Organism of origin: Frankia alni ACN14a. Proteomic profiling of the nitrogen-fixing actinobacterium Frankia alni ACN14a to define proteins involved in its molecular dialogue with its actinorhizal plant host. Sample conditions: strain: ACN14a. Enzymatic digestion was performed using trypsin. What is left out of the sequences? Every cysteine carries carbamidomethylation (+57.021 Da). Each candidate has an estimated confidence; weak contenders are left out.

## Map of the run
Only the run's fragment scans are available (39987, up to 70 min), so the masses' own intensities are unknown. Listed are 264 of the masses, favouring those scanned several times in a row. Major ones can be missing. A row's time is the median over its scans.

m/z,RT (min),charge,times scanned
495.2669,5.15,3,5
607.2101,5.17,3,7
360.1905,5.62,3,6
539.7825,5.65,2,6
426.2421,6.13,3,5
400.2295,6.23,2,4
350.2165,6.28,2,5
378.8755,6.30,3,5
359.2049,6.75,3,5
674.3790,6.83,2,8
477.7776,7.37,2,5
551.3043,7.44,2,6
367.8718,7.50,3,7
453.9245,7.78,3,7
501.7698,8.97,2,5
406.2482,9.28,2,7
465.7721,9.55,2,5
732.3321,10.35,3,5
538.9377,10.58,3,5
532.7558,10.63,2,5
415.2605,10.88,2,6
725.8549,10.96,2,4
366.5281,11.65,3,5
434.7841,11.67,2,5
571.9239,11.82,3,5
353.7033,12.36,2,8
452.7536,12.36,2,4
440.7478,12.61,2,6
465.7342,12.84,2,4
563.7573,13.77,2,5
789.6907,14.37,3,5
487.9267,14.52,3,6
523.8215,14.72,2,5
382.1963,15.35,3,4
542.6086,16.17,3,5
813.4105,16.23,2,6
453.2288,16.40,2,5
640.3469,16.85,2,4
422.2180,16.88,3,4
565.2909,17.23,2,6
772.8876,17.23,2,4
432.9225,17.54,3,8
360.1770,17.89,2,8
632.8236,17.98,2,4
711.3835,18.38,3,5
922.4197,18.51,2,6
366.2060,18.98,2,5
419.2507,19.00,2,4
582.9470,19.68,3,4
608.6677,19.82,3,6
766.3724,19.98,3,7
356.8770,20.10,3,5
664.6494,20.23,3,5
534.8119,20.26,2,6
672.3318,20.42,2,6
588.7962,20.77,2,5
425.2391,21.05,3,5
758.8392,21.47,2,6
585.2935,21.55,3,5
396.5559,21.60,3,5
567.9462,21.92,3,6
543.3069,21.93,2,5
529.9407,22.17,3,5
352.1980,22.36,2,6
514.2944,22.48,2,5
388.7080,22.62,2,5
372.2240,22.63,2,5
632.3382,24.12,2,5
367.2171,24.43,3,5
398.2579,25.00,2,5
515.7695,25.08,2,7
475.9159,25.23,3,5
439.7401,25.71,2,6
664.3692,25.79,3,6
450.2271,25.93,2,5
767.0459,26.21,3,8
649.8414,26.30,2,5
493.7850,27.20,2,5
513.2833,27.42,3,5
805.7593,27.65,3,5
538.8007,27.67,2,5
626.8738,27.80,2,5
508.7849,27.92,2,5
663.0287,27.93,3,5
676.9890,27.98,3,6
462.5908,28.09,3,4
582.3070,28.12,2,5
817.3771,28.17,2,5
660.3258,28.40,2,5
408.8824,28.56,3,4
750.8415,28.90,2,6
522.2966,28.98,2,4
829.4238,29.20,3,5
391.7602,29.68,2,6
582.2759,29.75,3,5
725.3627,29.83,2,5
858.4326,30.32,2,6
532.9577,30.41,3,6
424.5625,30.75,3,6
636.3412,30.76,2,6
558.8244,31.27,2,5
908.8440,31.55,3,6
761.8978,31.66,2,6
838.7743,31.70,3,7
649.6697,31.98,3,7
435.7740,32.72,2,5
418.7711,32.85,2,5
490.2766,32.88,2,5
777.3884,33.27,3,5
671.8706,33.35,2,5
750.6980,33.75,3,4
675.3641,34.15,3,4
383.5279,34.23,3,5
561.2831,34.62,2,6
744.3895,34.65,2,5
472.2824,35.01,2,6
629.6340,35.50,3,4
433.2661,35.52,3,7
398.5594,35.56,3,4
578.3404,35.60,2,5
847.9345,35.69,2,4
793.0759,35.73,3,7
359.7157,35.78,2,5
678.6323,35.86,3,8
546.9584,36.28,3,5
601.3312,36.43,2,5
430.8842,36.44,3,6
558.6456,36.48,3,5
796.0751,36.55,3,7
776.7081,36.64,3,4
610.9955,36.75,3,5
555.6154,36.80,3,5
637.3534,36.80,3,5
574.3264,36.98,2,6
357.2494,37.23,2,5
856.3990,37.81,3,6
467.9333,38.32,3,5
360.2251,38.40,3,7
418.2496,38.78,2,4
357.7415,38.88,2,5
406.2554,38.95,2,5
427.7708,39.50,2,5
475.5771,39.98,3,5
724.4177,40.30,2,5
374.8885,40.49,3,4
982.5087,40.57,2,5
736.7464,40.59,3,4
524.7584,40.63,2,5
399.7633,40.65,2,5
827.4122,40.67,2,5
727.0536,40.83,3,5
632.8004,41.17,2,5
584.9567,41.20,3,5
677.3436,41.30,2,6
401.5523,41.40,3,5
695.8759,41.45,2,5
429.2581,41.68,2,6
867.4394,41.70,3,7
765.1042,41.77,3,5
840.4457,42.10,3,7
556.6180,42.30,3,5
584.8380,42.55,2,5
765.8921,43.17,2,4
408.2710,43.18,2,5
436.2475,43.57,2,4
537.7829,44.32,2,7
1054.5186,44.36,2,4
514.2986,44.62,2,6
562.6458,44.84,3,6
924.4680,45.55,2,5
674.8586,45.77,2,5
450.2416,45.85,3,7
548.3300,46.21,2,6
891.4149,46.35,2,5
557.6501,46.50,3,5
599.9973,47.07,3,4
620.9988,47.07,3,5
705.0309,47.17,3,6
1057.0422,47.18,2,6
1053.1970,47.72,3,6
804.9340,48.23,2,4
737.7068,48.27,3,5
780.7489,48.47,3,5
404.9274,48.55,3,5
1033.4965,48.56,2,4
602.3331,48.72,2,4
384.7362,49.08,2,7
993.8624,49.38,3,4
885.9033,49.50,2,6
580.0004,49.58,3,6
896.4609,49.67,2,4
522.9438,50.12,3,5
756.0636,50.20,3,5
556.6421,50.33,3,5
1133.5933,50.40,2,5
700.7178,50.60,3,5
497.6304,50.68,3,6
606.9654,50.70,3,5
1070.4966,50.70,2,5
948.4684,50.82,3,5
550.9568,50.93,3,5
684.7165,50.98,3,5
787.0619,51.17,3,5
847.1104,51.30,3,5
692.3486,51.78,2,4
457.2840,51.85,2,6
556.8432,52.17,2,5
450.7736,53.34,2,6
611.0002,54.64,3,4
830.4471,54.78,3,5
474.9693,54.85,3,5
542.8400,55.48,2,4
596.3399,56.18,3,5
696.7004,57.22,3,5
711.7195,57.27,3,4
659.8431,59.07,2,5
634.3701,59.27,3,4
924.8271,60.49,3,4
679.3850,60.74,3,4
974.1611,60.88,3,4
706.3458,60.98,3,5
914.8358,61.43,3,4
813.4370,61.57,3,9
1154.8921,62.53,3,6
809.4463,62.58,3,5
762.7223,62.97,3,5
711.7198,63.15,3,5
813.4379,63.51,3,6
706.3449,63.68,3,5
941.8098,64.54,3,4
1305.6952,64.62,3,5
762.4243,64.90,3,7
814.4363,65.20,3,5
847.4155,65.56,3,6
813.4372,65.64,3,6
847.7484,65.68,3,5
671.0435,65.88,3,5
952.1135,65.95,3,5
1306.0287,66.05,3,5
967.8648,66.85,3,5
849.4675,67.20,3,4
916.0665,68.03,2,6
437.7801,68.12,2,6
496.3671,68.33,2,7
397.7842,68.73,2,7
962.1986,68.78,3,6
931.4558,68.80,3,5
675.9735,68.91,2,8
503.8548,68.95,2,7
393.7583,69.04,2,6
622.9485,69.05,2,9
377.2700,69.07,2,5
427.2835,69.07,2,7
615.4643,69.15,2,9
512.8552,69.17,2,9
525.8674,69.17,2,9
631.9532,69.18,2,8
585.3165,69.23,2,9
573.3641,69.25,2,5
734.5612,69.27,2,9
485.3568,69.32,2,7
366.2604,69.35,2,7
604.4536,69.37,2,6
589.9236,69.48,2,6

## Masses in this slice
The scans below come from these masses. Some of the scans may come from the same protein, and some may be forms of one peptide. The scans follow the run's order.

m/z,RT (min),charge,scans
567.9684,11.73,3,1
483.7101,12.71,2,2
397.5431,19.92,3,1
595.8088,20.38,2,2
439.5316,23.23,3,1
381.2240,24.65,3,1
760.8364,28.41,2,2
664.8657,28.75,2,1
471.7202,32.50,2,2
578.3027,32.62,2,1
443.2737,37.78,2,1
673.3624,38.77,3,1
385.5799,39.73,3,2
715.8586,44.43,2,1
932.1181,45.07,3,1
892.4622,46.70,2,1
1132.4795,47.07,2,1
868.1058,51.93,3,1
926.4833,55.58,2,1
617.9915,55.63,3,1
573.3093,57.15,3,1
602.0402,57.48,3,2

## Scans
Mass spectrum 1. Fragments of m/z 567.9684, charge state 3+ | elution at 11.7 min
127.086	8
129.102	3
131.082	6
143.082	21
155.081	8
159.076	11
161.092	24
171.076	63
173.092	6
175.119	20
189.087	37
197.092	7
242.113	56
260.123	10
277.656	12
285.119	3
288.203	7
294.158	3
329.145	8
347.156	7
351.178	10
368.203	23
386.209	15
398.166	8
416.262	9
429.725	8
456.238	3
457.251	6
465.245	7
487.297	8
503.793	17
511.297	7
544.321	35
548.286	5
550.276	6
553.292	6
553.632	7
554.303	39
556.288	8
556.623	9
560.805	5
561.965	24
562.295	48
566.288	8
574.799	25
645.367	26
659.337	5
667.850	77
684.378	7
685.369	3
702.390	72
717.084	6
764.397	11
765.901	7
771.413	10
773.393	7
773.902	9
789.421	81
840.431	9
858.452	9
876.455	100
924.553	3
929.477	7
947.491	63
Fragment ions: 175.119 y1 | 457.251 y5 | 554.303 y6 | 277.656 y6 2+ | 667.850 y15 2+ | 155.081 b2 | 368.203 b4 | 574.799 b13 2+ | 764.397 b18 2+ | 765.901 y17-NH3 2+ | 351.178 b4-NH3 | 566.288 b13-NH3 2+ | 127.086 a2 | 561.965 prec-H2O 3+ | 562.295 prec-NH3 3+
Best hit: GPGRPGPGTGSARPPGAGR
Est. probability: 0.90
Also possible: nothing close
Likely also present: STASSGTGAQIR/2 at m/z 568.29, with 189.087 b2 | 260.123 b3 | 288.203 y2 | 347.156 b4 | 416.262 y3 | 487.297 y4 | 544.321 y5 | 645.367 y6 | 702.390 y7 | 789.421 y8 | 876.455 y9 | 947.491 y10

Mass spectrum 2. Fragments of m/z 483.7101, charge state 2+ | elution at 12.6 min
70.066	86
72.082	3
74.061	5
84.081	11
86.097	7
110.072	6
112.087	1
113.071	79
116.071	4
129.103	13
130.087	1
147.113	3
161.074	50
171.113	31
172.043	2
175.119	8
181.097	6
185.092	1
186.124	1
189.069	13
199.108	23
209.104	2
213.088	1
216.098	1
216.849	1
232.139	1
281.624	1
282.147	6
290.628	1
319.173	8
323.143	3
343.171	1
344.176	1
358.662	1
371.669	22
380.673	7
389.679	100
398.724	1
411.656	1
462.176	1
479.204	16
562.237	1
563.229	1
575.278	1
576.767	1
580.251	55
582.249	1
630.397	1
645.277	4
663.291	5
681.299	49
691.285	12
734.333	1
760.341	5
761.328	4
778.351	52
Fragment ions: 175.119 y1 | 319.173 y3 | 479.204 y4 | 580.251 y5 | 290.628 y5 2+ | 681.299 y6 | 778.351 y7 | 389.679 y7 2+ | 189.069 b2 | 462.176 y4-NH3 | 562.237 y5-H2O | 563.229 y5-NH3 | 281.624 y5-H2O 2+ | 663.291 y6-H2O | 760.341 y7-H2O | 761.328 y7-NH3 | 380.673 y7-H2O 2+ | 161.074 a2 | 171.113 int. PT-CO | 181.097 int. PT-H2O | 199.108 int. PT | 70.066 immonium P | 74.061 immonium T | 112.087 immonium R-NH3
Best hit: GMPTTCGSR
Est. probability: 0.99
Also possible: nothing close

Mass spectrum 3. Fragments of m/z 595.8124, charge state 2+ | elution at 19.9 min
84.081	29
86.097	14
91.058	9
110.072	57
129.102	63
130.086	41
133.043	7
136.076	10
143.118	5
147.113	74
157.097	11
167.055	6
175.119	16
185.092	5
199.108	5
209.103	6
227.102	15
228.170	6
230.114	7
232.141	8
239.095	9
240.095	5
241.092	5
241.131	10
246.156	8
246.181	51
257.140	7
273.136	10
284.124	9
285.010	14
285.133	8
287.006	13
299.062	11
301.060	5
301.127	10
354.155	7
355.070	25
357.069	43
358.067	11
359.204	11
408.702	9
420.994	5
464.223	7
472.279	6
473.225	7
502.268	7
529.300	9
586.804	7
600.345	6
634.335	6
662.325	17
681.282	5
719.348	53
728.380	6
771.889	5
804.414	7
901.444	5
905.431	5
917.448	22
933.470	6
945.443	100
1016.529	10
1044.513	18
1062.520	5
Fragment ions: 147.113 y1 | 246.181 y2 | 472.279 y4 | 529.300 y5 | 933.470 y9 | 662.325 b6 | 719.348 b7 | 408.702 b8 2+ | 945.443 b9 | 473.225 b9 2+ | 1044.513 b10 | 129.102 y1-H2O | 130.086 y1-NH3 | 228.170 y2-H2O | 241.131 b2-NH3 | 464.223 b9-H2O 2+ | 359.204 a3 | 634.335 a6 | 917.448 a9 | 586.804 prec-H2O 2+ | 199.108 int. PE-CO | 227.102 int. PE | 284.124 int. GPE | 84.081 immonium K-NH3
Best hit: TREAGFGPEVK
Est. probability: 0.99
Also possible: nothing close

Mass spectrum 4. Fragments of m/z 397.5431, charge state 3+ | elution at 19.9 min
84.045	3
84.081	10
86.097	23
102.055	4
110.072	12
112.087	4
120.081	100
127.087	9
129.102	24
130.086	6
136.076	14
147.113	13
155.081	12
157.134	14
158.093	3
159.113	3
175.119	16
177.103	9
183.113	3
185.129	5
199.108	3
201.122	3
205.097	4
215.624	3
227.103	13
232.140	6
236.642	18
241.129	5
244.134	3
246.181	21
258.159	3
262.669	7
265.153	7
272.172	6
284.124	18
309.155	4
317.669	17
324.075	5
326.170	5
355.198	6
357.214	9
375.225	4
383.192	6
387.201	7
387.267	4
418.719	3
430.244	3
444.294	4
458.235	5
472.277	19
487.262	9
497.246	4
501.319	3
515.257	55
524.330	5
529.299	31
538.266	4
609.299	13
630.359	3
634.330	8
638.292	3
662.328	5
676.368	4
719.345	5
Same neutral mass as scan 3, in a different charge state and at about the same time. Recurring here: scan 3's b6, b7, y1, y2, y4 and y5.
Fragment ions: 147.113 y1 | 246.181 y2 | 375.225 y3 | 472.277 y4 | 236.642 y4 2+ | 529.299 y5 | 265.153 y5 2+ | 676.368 y6 | 258.159 b2 | 387.201 b3 | 458.235 b4 | 515.257 b5 | 662.328 b6 | 719.345 b7 | 129.102 y1-H2O | 130.086 y1-NH3 | 357.214 y3-H2O | 241.129 b2-NH3 | 497.246 b5-H2O | 430.244 a4 | 487.262 a5 | 634.330 a6 | 127.087 int. GP-CO | 155.081 int. GP | 177.103 int. GF-CO | 199.108 int. PE-CO | 205.097 int. GF | 227.103 int. PE | 284.124 int. GPE | 326.170 int. PEV | 383.192 int. GPEV | 84.045 immonium E-H2O | 84.081 immonium K-NH3 | 102.055 immonium E | 112.087 immonium R-NH3 | 120.081 immonium F
Best hit: TREAGFGPEVK
Est. probability: 0.99
Also possible: nothing close

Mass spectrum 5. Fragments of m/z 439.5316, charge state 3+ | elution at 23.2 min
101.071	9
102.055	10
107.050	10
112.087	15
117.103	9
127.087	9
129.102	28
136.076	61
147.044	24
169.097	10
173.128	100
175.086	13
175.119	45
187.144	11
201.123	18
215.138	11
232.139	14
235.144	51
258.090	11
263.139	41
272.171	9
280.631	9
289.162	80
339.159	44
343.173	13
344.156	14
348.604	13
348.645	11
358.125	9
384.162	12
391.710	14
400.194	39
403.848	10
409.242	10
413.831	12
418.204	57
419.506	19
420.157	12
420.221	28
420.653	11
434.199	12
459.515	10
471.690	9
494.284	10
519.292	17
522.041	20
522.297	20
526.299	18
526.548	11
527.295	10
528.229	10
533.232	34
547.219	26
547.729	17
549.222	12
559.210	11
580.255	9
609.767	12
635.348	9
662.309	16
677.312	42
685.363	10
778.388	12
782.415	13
Fragment ions: nothing assigned
Best hit: no peptide assigned

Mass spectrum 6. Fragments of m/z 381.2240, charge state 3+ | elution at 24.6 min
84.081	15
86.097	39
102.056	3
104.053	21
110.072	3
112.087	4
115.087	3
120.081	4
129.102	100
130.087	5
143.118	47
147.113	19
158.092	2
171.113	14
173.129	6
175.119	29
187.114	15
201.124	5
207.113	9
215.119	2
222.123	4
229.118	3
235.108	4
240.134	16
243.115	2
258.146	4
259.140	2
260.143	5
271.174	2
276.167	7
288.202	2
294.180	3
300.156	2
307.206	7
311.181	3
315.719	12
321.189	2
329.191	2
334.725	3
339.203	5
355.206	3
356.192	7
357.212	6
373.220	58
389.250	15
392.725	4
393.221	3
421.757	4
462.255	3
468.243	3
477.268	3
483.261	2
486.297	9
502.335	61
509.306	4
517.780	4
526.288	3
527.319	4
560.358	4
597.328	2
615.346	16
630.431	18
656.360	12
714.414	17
Fragment ions: 175.119 y1 | 276.167 y2 | 373.220 y3 | 187.114 y3 2+ | 615.346 y5 | 714.414 y6 | 421.757 y7 2+ | 171.113 b2 | 300.156 b3 | 527.319 b5 | 656.360 b6 | 158.092 y1-NH3 | 259.140 y2-NH3 | 355.206 y3-H2O | 356.192 y3-NH3 | 509.306 b5-H2O | 143.118 a2 | 201.124 int. VE-CO | 229.118 int. VE | 240.134 int. EK-H2O | 258.146 int. EK | 339.203 int. VEK-H2O | 357.212 int. VEK | 84.081 immonium K-NH3 | 86.097 immonium L/I | 102.056 immonium E | 112.087 immonium R-NH3
Best hit: AVEKVEIPTR
Est. probability: 0.99
Also possible: nothing close

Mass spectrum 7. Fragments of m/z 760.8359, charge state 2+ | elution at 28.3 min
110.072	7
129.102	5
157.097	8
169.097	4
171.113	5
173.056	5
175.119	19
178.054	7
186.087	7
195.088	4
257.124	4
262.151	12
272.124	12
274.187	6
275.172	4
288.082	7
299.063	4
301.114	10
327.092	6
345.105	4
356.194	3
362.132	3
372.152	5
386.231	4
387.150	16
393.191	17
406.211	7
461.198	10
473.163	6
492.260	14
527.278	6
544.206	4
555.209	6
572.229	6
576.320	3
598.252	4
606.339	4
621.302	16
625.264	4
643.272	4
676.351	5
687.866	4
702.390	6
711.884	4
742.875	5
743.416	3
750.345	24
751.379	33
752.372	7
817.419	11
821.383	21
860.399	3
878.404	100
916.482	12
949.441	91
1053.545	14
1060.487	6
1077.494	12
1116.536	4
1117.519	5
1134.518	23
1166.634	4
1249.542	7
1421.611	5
Fragment ions: 175.119 y1 | 262.151 y2 | 393.191 y3 | 492.260 y4 | 621.302 y5 | 750.345 y6 | 821.383 y7 | 878.404 y8 | 949.441 y9 | 1077.494 y10 | 1134.518 y11 | 1249.542 y12 | 157.097 b2 | 272.124 b3 | 387.150 b4 | 572.229 b6 | 643.272 b7 | 860.399 y8-H2O | 555.209 b6-NH3 | 625.264 b7-H2O | 129.102 a2 | 173.056 int. GD | 186.087 int. GQ | 257.124 int. GQA | 288.082 int. GDD | 301.114 int. DGQ | 345.105 int. GDDG | 372.152 int. DGQA
Best hit: VGDDGQAGAEEVMSR
Est. probability: 0.99
Also possible: nothing close
Likely also present: VAGQLHVDSAGLAQR/2 at m/z 761.41, with 171.113 b2 | 356.194 b4 | 606.339 b6 | 702.390 y7 | 817.419 y8 | 916.482 y9 | 1053.545 y10 | 1166.634 y11

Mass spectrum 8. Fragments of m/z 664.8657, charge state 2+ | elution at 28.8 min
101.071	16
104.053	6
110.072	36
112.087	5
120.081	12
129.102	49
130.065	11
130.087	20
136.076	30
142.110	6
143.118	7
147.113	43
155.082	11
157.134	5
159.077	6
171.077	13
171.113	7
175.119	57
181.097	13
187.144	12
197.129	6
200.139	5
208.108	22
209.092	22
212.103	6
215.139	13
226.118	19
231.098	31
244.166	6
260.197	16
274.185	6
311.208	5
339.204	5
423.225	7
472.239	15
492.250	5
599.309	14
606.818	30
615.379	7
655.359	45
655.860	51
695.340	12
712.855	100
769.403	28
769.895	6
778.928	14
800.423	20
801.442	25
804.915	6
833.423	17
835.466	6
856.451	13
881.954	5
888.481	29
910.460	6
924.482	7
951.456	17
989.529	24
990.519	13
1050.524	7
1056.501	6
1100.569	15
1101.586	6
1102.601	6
Fragment ions: 147.113 y1 | 260.197 y2 | 615.379 y5 | 801.442 y7 | 888.481 y8 | 989.529 y9 | 1102.601 y10 | 226.118 b2 | 339.204 b3 | 129.102 y1-H2O | 130.087 y1-NH3 | 208.108 b2-H2O | 209.092 b2-NH3 | 423.225 b4-NH3 | 695.340 b7-H2O | 951.456 b9-H2O | 1050.524 b10-H2O | 101.071 a1 | 311.208 a3 | 655.359 prec-H2O 2+ | 655.860 prec-NH3 2+
Best hit: QPITSADQQVIK with an M+1 precursor
Est. probability: 0.99
Also possible: nothing close

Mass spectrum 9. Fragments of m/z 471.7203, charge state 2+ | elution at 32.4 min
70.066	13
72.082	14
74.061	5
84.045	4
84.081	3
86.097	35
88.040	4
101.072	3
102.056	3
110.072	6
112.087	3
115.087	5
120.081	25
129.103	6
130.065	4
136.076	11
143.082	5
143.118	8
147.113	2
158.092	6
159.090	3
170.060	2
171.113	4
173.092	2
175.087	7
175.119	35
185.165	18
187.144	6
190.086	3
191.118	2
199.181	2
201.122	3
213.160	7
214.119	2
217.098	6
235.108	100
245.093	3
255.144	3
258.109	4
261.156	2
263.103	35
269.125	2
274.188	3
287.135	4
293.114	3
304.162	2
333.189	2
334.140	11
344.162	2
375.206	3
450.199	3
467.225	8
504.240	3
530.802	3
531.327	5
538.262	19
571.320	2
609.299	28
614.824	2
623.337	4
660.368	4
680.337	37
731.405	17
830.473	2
Fragment ions: 175.119 y1 | 304.162 y2 | 467.225 y3 | 538.262 y4 | 609.299 y5 | 680.337 y6 | 263.103 b2 | 334.140 b3 | 158.092 y1-NH3 | 287.135 y2-NH3 | 450.199 y3-NH3 | 245.093 b2-H2O | 88.040 a1 | 235.108 a2 | 115.087 int. AA-CO | 143.082 int. AA | 214.119 int. AAA | 293.114 int. YE | 84.045 immonium E-H2O | 102.056 immonium E | 112.087 immonium R-NH3 | 120.081 immonium F | 136.076 immonium Y
Best hit: DFAAAYER
Est. probability: 0.99
Also possible: nothing close

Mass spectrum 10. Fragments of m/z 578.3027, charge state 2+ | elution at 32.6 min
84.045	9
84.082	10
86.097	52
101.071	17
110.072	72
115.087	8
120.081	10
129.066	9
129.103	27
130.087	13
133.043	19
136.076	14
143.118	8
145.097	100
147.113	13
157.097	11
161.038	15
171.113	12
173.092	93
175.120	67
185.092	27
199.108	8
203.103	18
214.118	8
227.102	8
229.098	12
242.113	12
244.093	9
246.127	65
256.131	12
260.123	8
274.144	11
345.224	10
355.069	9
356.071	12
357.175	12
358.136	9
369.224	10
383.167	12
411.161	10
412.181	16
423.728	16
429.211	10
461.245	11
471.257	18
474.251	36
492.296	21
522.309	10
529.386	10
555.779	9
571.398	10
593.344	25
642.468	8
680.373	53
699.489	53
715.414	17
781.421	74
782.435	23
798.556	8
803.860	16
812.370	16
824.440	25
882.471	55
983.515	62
Fragment ions: 175.120 y1 | 345.224 y3 | 492.296 y4 | 593.344 y5 | 680.373 y6 | 781.421 y7 | 882.471 y8 | 983.515 y9 | 173.092 b2 | 274.144 b3 | 256.131 b3-H2O | 357.175 b4-H2O | 145.097 a2 | 143.118 int. GL-CO | 171.113 int. GL | 185.092 int. TT-H2O | 203.103 int. TT | 86.097 immonium L/I | 120.081 immonium F
Best hit: TATTTSTFGLR
Est. probability: 0.99
Also possible: nothing close

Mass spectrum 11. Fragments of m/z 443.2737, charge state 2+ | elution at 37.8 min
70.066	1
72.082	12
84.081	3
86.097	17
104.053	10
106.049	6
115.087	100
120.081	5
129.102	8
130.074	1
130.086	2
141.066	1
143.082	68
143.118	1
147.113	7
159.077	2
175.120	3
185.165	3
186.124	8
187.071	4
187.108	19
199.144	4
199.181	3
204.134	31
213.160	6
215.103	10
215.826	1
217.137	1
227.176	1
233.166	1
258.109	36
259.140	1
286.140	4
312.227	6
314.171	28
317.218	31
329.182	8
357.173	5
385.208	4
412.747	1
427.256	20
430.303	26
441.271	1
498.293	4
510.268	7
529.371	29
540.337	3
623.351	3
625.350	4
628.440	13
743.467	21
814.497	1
Fragment ions: 147.113 y1 | 204.134 y2 | 317.218 y3 | 430.303 y4 | 529.371 y5 | 628.440 y6 | 743.467 y7 | 814.497 y8 | 143.082 b2 | 258.109 b3 | 357.173 b4 | 129.102 y1-H2O | 130.086 y1-NH3 | 186.124 y2-H2O | 187.108 y2-NH3 | 115.087 a2 | 329.182 a4 | 159.077 int. AD-CO | 185.165 int. VL-CO | 187.071 int. AD | 199.144 int. VV | 199.181 int. LL-CO | 213.160 int. VL | 215.103 int. DV | 227.176 int. LL | 286.140 int. ADV | 312.227 int. VVL | 314.171 int. DVV | 385.208 int. ADVV | 427.256 int. DVVL | 72.082 immonium V | 84.081 immonium K-NH3 | 86.097 immonium L/I
Best hit: AADVVLLGK
Est. probability: 0.99
Also possible: nothing close

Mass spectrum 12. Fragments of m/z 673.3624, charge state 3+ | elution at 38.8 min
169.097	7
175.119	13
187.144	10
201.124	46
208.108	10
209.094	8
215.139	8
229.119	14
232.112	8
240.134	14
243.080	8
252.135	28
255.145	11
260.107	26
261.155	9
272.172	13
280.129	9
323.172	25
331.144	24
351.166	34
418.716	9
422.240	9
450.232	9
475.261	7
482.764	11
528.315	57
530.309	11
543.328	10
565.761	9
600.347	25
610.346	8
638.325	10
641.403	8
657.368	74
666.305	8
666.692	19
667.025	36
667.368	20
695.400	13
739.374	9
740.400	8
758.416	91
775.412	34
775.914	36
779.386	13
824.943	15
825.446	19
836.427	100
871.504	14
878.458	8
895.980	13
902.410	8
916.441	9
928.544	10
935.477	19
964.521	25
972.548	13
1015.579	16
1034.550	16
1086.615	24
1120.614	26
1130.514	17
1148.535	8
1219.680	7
Fragment ions: 175.119 y1 | 475.261 y5 | 638.325 y6 | 739.374 y7 | 836.427 y8 | 418.716 y8 2+ | 964.521 y9 | 482.764 y9 2+ | 1120.614 y11 | 1219.680 y12 | 610.346 y12 2+ | 695.400 y14 2+ | 775.412 y15 2+ | 824.943 y16 2+ | 895.980 y18 2+ | 208.108 b2-H2O | 209.094 b2-NH3 | 280.129 b3-NH3 | 351.166 b4-NH3 | 450.232 b5-NH3 | 666.305 b7-H2O | 779.386 b8-H2O | 878.458 b9-H2O | 935.477 b10-H2O | 1034.550 b11-H2O | 666.692 prec-H2O 3+ | 667.025 prec-NH3 3+ | 240.134 int. PAA | 331.144 int. AVC | 775.914 y15 2+ iso1 | 825.446 y16 2+ iso1
Best hit: QPAAVCGLVGVKPTYGGVSR with an M+2 precursor
Est. probability: 0.99
Also possible: nothing close

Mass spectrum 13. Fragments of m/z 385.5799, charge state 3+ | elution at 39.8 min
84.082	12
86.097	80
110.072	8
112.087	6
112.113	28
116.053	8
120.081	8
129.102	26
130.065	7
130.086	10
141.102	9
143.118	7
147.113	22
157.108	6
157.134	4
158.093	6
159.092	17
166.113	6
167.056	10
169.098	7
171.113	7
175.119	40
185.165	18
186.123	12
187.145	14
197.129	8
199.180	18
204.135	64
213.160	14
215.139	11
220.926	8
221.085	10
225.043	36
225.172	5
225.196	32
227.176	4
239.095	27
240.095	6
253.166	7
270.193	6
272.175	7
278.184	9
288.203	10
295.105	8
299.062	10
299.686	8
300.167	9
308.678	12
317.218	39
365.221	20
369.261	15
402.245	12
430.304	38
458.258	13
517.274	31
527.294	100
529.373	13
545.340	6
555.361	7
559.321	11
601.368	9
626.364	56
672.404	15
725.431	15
Relative to scan 11, the neutral mass is about 269.19 Da heavier. The peaks in common include that scan's y1, y2, y3, y4 and y5. Shifted by that mass: that scan's b3 to 527.294 (b5 here), b4 to 626.364 (b6 here).
Fragment ions: 147.113 y1 | 204.135 y2 | 317.218 y3 | 430.304 y4 | 529.373 y5 | 272.175 y8 3+ | 270.193 b2 | 527.294 b5 | 626.364 b6 | 725.431 b7 | 129.102 y1-H2O | 130.086 y1-NH3 | 186.123 y2-H2O | 253.166 b2-NH3 | 143.118 int. LG-CO | 171.113 int. LG | 185.165 int. VL-CO | 199.180 int. LL-CO | 213.160 int. VL | 227.176 int. LL | 84.082 immonium K-NH3 | 86.097 immonium L/I | 112.087 immonium R-NH3
Best hit: LRAADVVLLGK
Est. probability: 0.99
Also possible: nothing close

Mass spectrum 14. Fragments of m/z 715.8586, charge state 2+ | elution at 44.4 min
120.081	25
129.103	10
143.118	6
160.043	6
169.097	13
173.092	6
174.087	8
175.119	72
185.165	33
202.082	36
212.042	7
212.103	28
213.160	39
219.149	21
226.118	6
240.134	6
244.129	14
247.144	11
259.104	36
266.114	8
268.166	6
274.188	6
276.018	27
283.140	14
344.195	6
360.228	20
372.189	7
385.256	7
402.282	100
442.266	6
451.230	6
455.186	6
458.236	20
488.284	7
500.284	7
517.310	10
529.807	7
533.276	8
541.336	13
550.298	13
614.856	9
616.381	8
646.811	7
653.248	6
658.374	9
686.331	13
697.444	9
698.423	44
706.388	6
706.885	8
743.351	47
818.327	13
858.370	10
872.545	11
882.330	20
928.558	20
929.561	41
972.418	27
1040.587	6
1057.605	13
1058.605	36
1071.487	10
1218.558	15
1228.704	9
Fragment ions: 175.119 y1 | 458.236 y4 | 686.331 y6 | 743.351 y7 | 858.370 y8 | 972.418 y9 | 1071.487 y10 | 1218.558 y11 | 213.160 b2 | 360.228 b3 | 185.165 a2 | 120.081 immonium F
Best hit: IVFVNDGPMPADR
Est. probability: 0.99
Also possible: nothing close
Likely also present: NPAPAVPGGGGEM(+15.99)DF/2 at m/z 716.31, with 212.103 b2 | 283.140 b3 | 451.230 b5 | 550.298 b6 | 882.330 y9

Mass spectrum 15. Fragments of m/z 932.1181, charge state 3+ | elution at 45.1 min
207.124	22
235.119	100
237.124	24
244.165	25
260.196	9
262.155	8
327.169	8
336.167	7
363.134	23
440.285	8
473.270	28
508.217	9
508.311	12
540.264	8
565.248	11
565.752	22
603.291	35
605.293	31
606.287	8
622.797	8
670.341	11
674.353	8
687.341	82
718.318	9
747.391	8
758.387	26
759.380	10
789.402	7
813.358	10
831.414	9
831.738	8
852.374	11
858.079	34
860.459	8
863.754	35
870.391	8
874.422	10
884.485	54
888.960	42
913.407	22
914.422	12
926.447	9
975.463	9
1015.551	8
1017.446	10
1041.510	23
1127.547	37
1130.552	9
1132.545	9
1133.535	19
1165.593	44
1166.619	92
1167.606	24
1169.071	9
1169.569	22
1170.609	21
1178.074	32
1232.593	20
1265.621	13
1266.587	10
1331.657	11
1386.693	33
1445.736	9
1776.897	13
Fragment ions: 260.196 y2 | 508.311 y4 | 1015.551 y8 | 747.391 y12 2+ | 1776.897 y15 | 888.960 y15 2+ | 1041.510 y18 2+ | 1127.547 y20 2+ | 1178.074 y21 2+ | 863.754 y23 3+ | 540.264 b5 | 870.391 b9 | 1017.446 b10 | 670.341 y11-NH3 2+ | 831.414 y14-H2O 2+ | 1169.071 y21-H2O 2+ | 1169.569 y21-NH3 2+ | 852.374 b9-H2O | 336.167 int. PHT | 508.217 int. PHTGD
Best hit: GFPHTGDSAFPGEHNINHQIETFIK with an M+1 precursor
Est. probability: 0.90
Also possible: nothing close

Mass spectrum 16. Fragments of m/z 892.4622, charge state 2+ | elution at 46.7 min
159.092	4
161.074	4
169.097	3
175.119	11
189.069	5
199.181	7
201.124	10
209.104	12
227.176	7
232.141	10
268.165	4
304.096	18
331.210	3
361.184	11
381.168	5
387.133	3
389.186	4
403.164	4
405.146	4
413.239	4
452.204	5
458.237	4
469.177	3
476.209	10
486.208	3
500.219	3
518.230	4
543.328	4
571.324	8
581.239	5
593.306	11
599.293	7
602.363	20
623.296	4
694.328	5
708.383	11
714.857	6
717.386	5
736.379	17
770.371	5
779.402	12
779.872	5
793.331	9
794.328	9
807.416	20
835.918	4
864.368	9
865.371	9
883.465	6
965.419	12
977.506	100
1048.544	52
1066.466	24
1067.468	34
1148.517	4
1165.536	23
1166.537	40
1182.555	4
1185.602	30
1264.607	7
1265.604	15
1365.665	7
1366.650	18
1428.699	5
Fragment ions: 175.119 y1 | 232.141 y2 | 331.210 y3 | 602.363 y6 | 717.386 y7 | 977.506 y9 | 1048.544 y10 | 1185.602 y11 | 593.306 y11 2+ | 1428.699 y13 | 714.857 y13 2+ | 835.918 y15 2+ | 227.176 b2 | 413.239 b4 | 736.379 b6 | 807.416 b7 | 1182.555 b10 | 770.371 y14-H2O 2+ | 199.181 a2 | 708.383 a6 | 883.465 prec-H2O 2+ | 169.097 int. AP | 201.124 int. TV | 209.104 int. HA | 381.168 int. GWH | 452.204 int. GWHA | 159.092 immonium W
Best hit: ILEGWHAPYDATVVGR
Est. probability: 0.99
Also possible: nothing close
Likely also present: GMDITVVTTATTDDEGR/2 at m/z 891.41, with 189.069 b2 | 304.096 b3 | 361.184 y3 | 476.209 y4 | 518.230 b5 | 793.331 y7 | 864.368 y8 | 965.419 y9 | 1066.466 y10 | 1165.536 y11 | 1264.607 y12

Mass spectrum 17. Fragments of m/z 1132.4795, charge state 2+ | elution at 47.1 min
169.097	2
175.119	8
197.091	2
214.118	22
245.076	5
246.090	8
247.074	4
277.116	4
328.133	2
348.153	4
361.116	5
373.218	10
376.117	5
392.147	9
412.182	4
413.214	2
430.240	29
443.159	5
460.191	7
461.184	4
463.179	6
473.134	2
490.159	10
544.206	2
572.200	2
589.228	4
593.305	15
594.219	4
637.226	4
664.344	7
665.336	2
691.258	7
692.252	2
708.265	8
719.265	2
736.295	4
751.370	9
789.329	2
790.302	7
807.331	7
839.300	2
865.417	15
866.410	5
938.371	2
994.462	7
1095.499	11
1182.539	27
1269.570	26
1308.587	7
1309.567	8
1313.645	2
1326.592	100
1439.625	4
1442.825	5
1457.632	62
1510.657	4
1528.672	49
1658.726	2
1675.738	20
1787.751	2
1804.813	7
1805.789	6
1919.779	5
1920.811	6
Fragment ions: 175.119 y1 | 373.218 y3 | 430.240 y4 | 593.305 y5 | 664.344 y6 | 751.370 y7 | 865.417 y8 | 994.462 y9 | 1095.499 y10 | 1182.539 y11 | 1269.570 y12 | 1326.592 y13 | 1457.632 y14 | 1528.672 y15 | 1675.738 y16 | 214.118 b2 | 460.191 b4 | 589.228 b5 | 736.295 b6 | 807.331 b7 | 938.371 b8 | 413.214 y4-NH3 | 1308.587 y13-H2O | 1309.567 y13-NH3 | 1439.625 y14-H2O | 1510.657 y15-H2O | 1658.726 y16-NH3 | 1787.751 y17-NH3 | 197.091 b2-NH3 | 328.133 b3-NH3 | 443.159 b4-NH3 | 572.200 b5-NH3 | 719.265 b6-NH3 | 789.329 b7-H2O | 790.302 b7-NH3 | 245.076 int. DE | 246.090 int. NM | 247.074 int. MD | 277.116 int. EF | 348.153 int. EFA | 361.116 int. NMD | 376.117 int. MDE | 392.147 int. DEF | 463.179 int. DEFA | 490.159 int. NMDE
Best hit: VNMDEFAMGSSTENSAYGPTR
Est. probability: 0.99
Also possible: nothing close

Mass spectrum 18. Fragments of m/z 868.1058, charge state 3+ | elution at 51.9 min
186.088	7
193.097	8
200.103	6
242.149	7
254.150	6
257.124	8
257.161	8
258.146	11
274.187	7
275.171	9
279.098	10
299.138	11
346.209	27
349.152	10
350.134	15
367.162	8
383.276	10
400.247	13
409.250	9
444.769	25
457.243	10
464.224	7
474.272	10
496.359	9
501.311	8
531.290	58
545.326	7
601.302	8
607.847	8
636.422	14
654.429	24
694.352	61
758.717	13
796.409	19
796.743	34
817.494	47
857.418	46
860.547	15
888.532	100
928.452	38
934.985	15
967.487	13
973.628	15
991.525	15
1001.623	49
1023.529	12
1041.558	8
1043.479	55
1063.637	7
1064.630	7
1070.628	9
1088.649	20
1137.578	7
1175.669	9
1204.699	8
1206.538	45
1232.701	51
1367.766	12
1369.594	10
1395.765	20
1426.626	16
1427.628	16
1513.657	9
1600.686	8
Fragment ions: 275.171 y2 | 346.209 y3 | 474.272 y4 | 531.290 y5 | 694.352 y6 | 857.418 y7 | 928.452 y8 | 1043.479 y9 | 1206.538 y10 | 1369.594 y11 | 1426.626 y12 | 1513.657 y13 | 1600.686 y14 | 383.276 b3 | 496.359 b4 | 654.429 b6 | 817.494 b7 | 409.250 b7 2+ | 888.532 b8 | 444.769 b8 2+ | 1001.623 b9 | 501.311 b9 2+ | 1088.649 b10 | 1175.669 b11 | 1232.701 b12 | 1395.765 b13 | 257.161 y2-H2O | 258.146 y2-NH3 | 457.243 y4-NH3 | 636.422 b6-H2O | 400.247 b7-H2O 2+ | 1070.628 b10-H2O | 607.847 b12-H2O 2+ | 1204.699 a12 | 1367.766 a13 | 186.088 int. GQ | 200.103 int. QA | 257.124 int. GQA | 279.098 int. YD | 349.152 int. YGQ | 350.134 int. YDA | 1427.628 y12 iso1
Best hit: RIILGTYALSSGYYDAYYGQAQK with an M+1 precursor
Est. probability: 0.99
Also possible: nothing close

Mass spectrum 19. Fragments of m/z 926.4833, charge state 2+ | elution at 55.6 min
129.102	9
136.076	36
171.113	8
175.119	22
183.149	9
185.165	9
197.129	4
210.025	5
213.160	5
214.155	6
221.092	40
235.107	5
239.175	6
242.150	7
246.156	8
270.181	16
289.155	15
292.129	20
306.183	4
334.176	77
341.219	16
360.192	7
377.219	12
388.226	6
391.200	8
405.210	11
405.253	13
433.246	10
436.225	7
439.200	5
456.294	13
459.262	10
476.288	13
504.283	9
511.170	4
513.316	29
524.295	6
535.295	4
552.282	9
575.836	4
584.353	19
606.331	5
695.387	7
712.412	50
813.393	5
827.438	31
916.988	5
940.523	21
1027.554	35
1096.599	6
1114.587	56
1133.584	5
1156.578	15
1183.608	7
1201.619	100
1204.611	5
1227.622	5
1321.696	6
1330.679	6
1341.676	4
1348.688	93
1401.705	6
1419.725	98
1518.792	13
Fragment ions: 175.119 y1 | 246.156 y2 | 456.294 y4 | 513.316 y5 | 584.353 y6 | 712.412 y7 | 827.438 y8 | 940.523 y9 | 1027.554 y10 | 1114.587 y11 | 1201.619 y12 | 1348.688 y13 | 1419.725 y14 | 1518.792 y15 | 221.092 b2 | 334.176 b3 | 433.246 b4 | 504.283 b5 | 695.387 y7-NH3 | 1183.608 y12-H2O | 1330.679 y13-H2O | 1401.705 y14-H2O | 306.183 a3 | 405.253 a4 | 476.288 a5 | 171.113 int. GL | 185.165 int. LV-CO | 213.160 int. LV | 235.107 int. FS | 270.181 int. GLV | 341.219 int. GLVA | 136.076 immonium Y
Best hit: YGLVAFSSSLDQAGPLAR
Est. probability: 0.99
Also possible: nothing close

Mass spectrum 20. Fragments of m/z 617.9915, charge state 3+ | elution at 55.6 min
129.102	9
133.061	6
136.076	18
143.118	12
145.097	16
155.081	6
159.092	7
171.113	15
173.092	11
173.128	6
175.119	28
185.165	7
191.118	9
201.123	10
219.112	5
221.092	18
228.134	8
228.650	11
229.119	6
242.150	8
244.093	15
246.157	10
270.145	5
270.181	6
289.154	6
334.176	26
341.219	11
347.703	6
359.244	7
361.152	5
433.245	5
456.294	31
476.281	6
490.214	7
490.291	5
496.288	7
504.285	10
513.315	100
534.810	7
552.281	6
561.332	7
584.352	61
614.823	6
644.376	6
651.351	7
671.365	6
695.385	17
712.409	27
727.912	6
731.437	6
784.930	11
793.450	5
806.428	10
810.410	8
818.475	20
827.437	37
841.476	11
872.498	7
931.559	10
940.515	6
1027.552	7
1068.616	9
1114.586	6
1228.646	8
Same neutral mass as scan 19, in a different charge state and at about the same time. Recurring here: that scan's y4, y5, y6, y7, y8, y9, y10 and y11.
Fragment ions: 175.119 y1 | 246.157 y2 | 359.244 y3 | 456.294 y4 | 228.650 y4 2+ | 513.315 y5 | 584.352 y6 | 712.409 y7 | 827.437 y8 | 940.515 y9 | 1027.552 y10 | 1114.586 y11 | 221.092 b2 | 334.176 b3 | 433.245 b4 | 504.285 b5 | 651.351 b6 | 496.288 y5-NH3 | 695.385 y7-NH3 | 810.410 y8-NH3 | 143.118 int. GL-CO | 155.081 int. GP | 171.113 int. GL | 173.128 int. SL-CO | 191.118 int. AF-CO | 201.123 int. SL | 219.112 int. AF | 229.119 int. LD | 244.093 int. DQ | 270.181 int. GLV | 341.219 int. GLVA | 136.076 immonium Y
Best hit: YGLVAFSSSLDQAGPLAR
Est. probability: 0.99
Also possible: nothing close
Likely also present: TALNLLCHLSGIATLTR/3 at m/z 618.68, with 173.092 b2 | 561.332 y5 | 731.437 y7 | 818.475 y8 | 931.559 y9 | 1068.616 y10 | 1228.646 y11

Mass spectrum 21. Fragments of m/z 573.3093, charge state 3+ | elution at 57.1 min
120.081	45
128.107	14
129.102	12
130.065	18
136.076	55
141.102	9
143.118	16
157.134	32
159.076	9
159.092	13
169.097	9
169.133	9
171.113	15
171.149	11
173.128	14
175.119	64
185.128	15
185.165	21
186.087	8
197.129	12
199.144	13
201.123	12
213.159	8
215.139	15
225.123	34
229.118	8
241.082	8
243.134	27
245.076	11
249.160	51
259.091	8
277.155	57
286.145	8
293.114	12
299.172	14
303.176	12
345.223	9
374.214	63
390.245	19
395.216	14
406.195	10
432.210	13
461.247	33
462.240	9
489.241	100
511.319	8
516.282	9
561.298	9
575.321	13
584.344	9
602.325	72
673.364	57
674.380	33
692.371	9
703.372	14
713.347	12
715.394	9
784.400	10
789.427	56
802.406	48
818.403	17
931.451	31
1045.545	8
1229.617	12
Fragment ions: 175.119 y1 | 303.176 y2 | 374.214 y3 | 489.241 y4 | 602.325 y5 | 673.364 y6 | 802.406 y7 | 931.451 y8 | 1229.617 y12 | 277.155 b2 | 390.245 b3 | 674.380 b7 | 1045.545 b10 | 784.400 y7-H2O | 249.160 a2 | 157.134 int. AL-CO | 185.128 int. AL | 185.165 int. LV-CO | 186.087 int. GGA | 201.123 int. LD-CO | 213.159 int. LV | 215.139 int. LE-CO | 225.123 int. LE-H2O | 229.118 int. LD | 241.082 int. EE-H2O | 243.134 int. LE | 259.091 int. EE | 299.172 int. GGAL | 136.076 immonium Y
Best hit: LYLVGGALEEALDAQR
Est. probability: 0.99
Also possible: nothing close

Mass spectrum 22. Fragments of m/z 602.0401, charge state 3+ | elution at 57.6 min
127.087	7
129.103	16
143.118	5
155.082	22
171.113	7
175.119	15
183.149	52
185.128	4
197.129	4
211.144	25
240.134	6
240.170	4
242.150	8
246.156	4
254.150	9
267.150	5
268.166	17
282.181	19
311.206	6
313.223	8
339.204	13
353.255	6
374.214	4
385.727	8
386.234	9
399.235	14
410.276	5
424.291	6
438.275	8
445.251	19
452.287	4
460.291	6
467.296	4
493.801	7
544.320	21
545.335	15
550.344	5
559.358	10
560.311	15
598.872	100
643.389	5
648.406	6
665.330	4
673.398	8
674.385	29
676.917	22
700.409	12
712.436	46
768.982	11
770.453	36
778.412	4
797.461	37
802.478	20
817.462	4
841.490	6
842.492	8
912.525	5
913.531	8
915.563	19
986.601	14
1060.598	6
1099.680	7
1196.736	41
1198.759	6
Fragment ions: 175.119 y1 | 246.156 y2 | 460.291 y4 | 559.358 y5 | 674.385 y6 | 802.478 y7 | 915.563 y8 | 986.601 y9 | 493.801 y9 2+ | 1099.680 y10 | 550.344 y10 2+ | 1196.736 y11 | 598.872 y11 2+ | 648.406 y12 2+ | 676.917 y13 2+ | 712.436 y14 2+ | 768.982 y15 2+ | 545.335 y16 3+ | 171.113 b2 | 268.166 b3 | 452.287 b5 | 143.118 a2 | 240.170 a3 | 424.291 a5 | 127.087 int. GP-CO | 155.082 int. GP | 183.149 int. PL-CO | 185.128 int. LA | 197.129 int. VP | 211.144 int. PL | 242.150 int. LAG | 254.150 int. GVP | 282.181 int. PLA | 313.223 int. ALK | 339.204 int. GPLA | 438.275 int. PLAGV
Best hit: LGPLAGVPLALKDVLTAR
Est. probability: 0.99
Also possible: nothing close
Likely also present: GSLSGAVGLFAAPLSQVAR/3 at m/z 601.00, with 673.398 y6 | 770.453 y7 | 841.490 y8 | 912.525 y9

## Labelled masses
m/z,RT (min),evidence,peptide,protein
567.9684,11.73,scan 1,GPGRPGPGTGSARPPGAGR,Membrane protein (Q0RUP5)
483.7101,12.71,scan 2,GMPTTCGSR,gatA
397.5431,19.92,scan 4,TREAGFGPEVK,gatA
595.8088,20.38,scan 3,TREAGFGPEVK,gatA
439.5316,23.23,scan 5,unassigned,-
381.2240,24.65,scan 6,AVEKVEIPTR,Uncharacterized protein (Q0RPT4)
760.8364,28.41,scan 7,VGDDGQAGAEEVMSR,gatA
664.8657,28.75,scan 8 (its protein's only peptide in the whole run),QPITSADQQVIK with an M+1 precursor,"ABC transporter, membrane binding protein (Q0RJ06) (rests on one peptide)"
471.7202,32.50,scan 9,DFAAAYER,gatA
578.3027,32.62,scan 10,TATTTSTFGLR,Uncharacterized protein (Q0RPT4)
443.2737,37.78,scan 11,AADVVLLGK,gatA
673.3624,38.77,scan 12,QPAAVCGLVGVKPTYGGVSR with an M+2 precursor,gatA
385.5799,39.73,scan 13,LRAADVVLLGK,gatA
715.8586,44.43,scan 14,IVFVNDGPMPADR,Uncharacterized protein (Q0RPT4)
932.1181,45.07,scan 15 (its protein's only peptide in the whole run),GFPHTGDSAFPGEHNINHQIETFIK with an M+1 precursor,MSMEG_0572 family nitrogen starvation response protein (Q0RTC2) (rests on one peptide)
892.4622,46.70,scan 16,ILEGWHAPYDATVVGR,gatA
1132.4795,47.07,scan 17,VNMDEFAMGSSTENSAYGPTR,gatA
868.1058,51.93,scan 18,RIILGTYALSSGYYDAYYGQAQK with an M+1 precursor,gatA
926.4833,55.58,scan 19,YGLVAFSSSLDQAGPLAR,gatA
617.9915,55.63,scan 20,YGLVAFSSSLDQAGPLAR,gatA
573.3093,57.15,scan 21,LYLVGGALEEALDAQR,gatA
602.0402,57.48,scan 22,LGPLAGVPLALKDVLTAR,gatA

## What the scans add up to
- Scans 2, 3, 4, 7, 9, 11, 12, 13, 16, 17, 18, 19, 20, 21 and 22: 13 peptides of Glutamyl-tRNA(Gln) amidotransferase subunit A (gatA, Q0RDI2). These scans cover residues 93-167, 206-243, 359-384, 386-408, 416-423 and 493-508 of its 519 residues.
- Scans 6, 10 and 14: 3 peptides of Uncharacterized protein (FRAAL1793, Q0RPT4). These scans cover residues 46-68 and 178-188 of its 446 residues.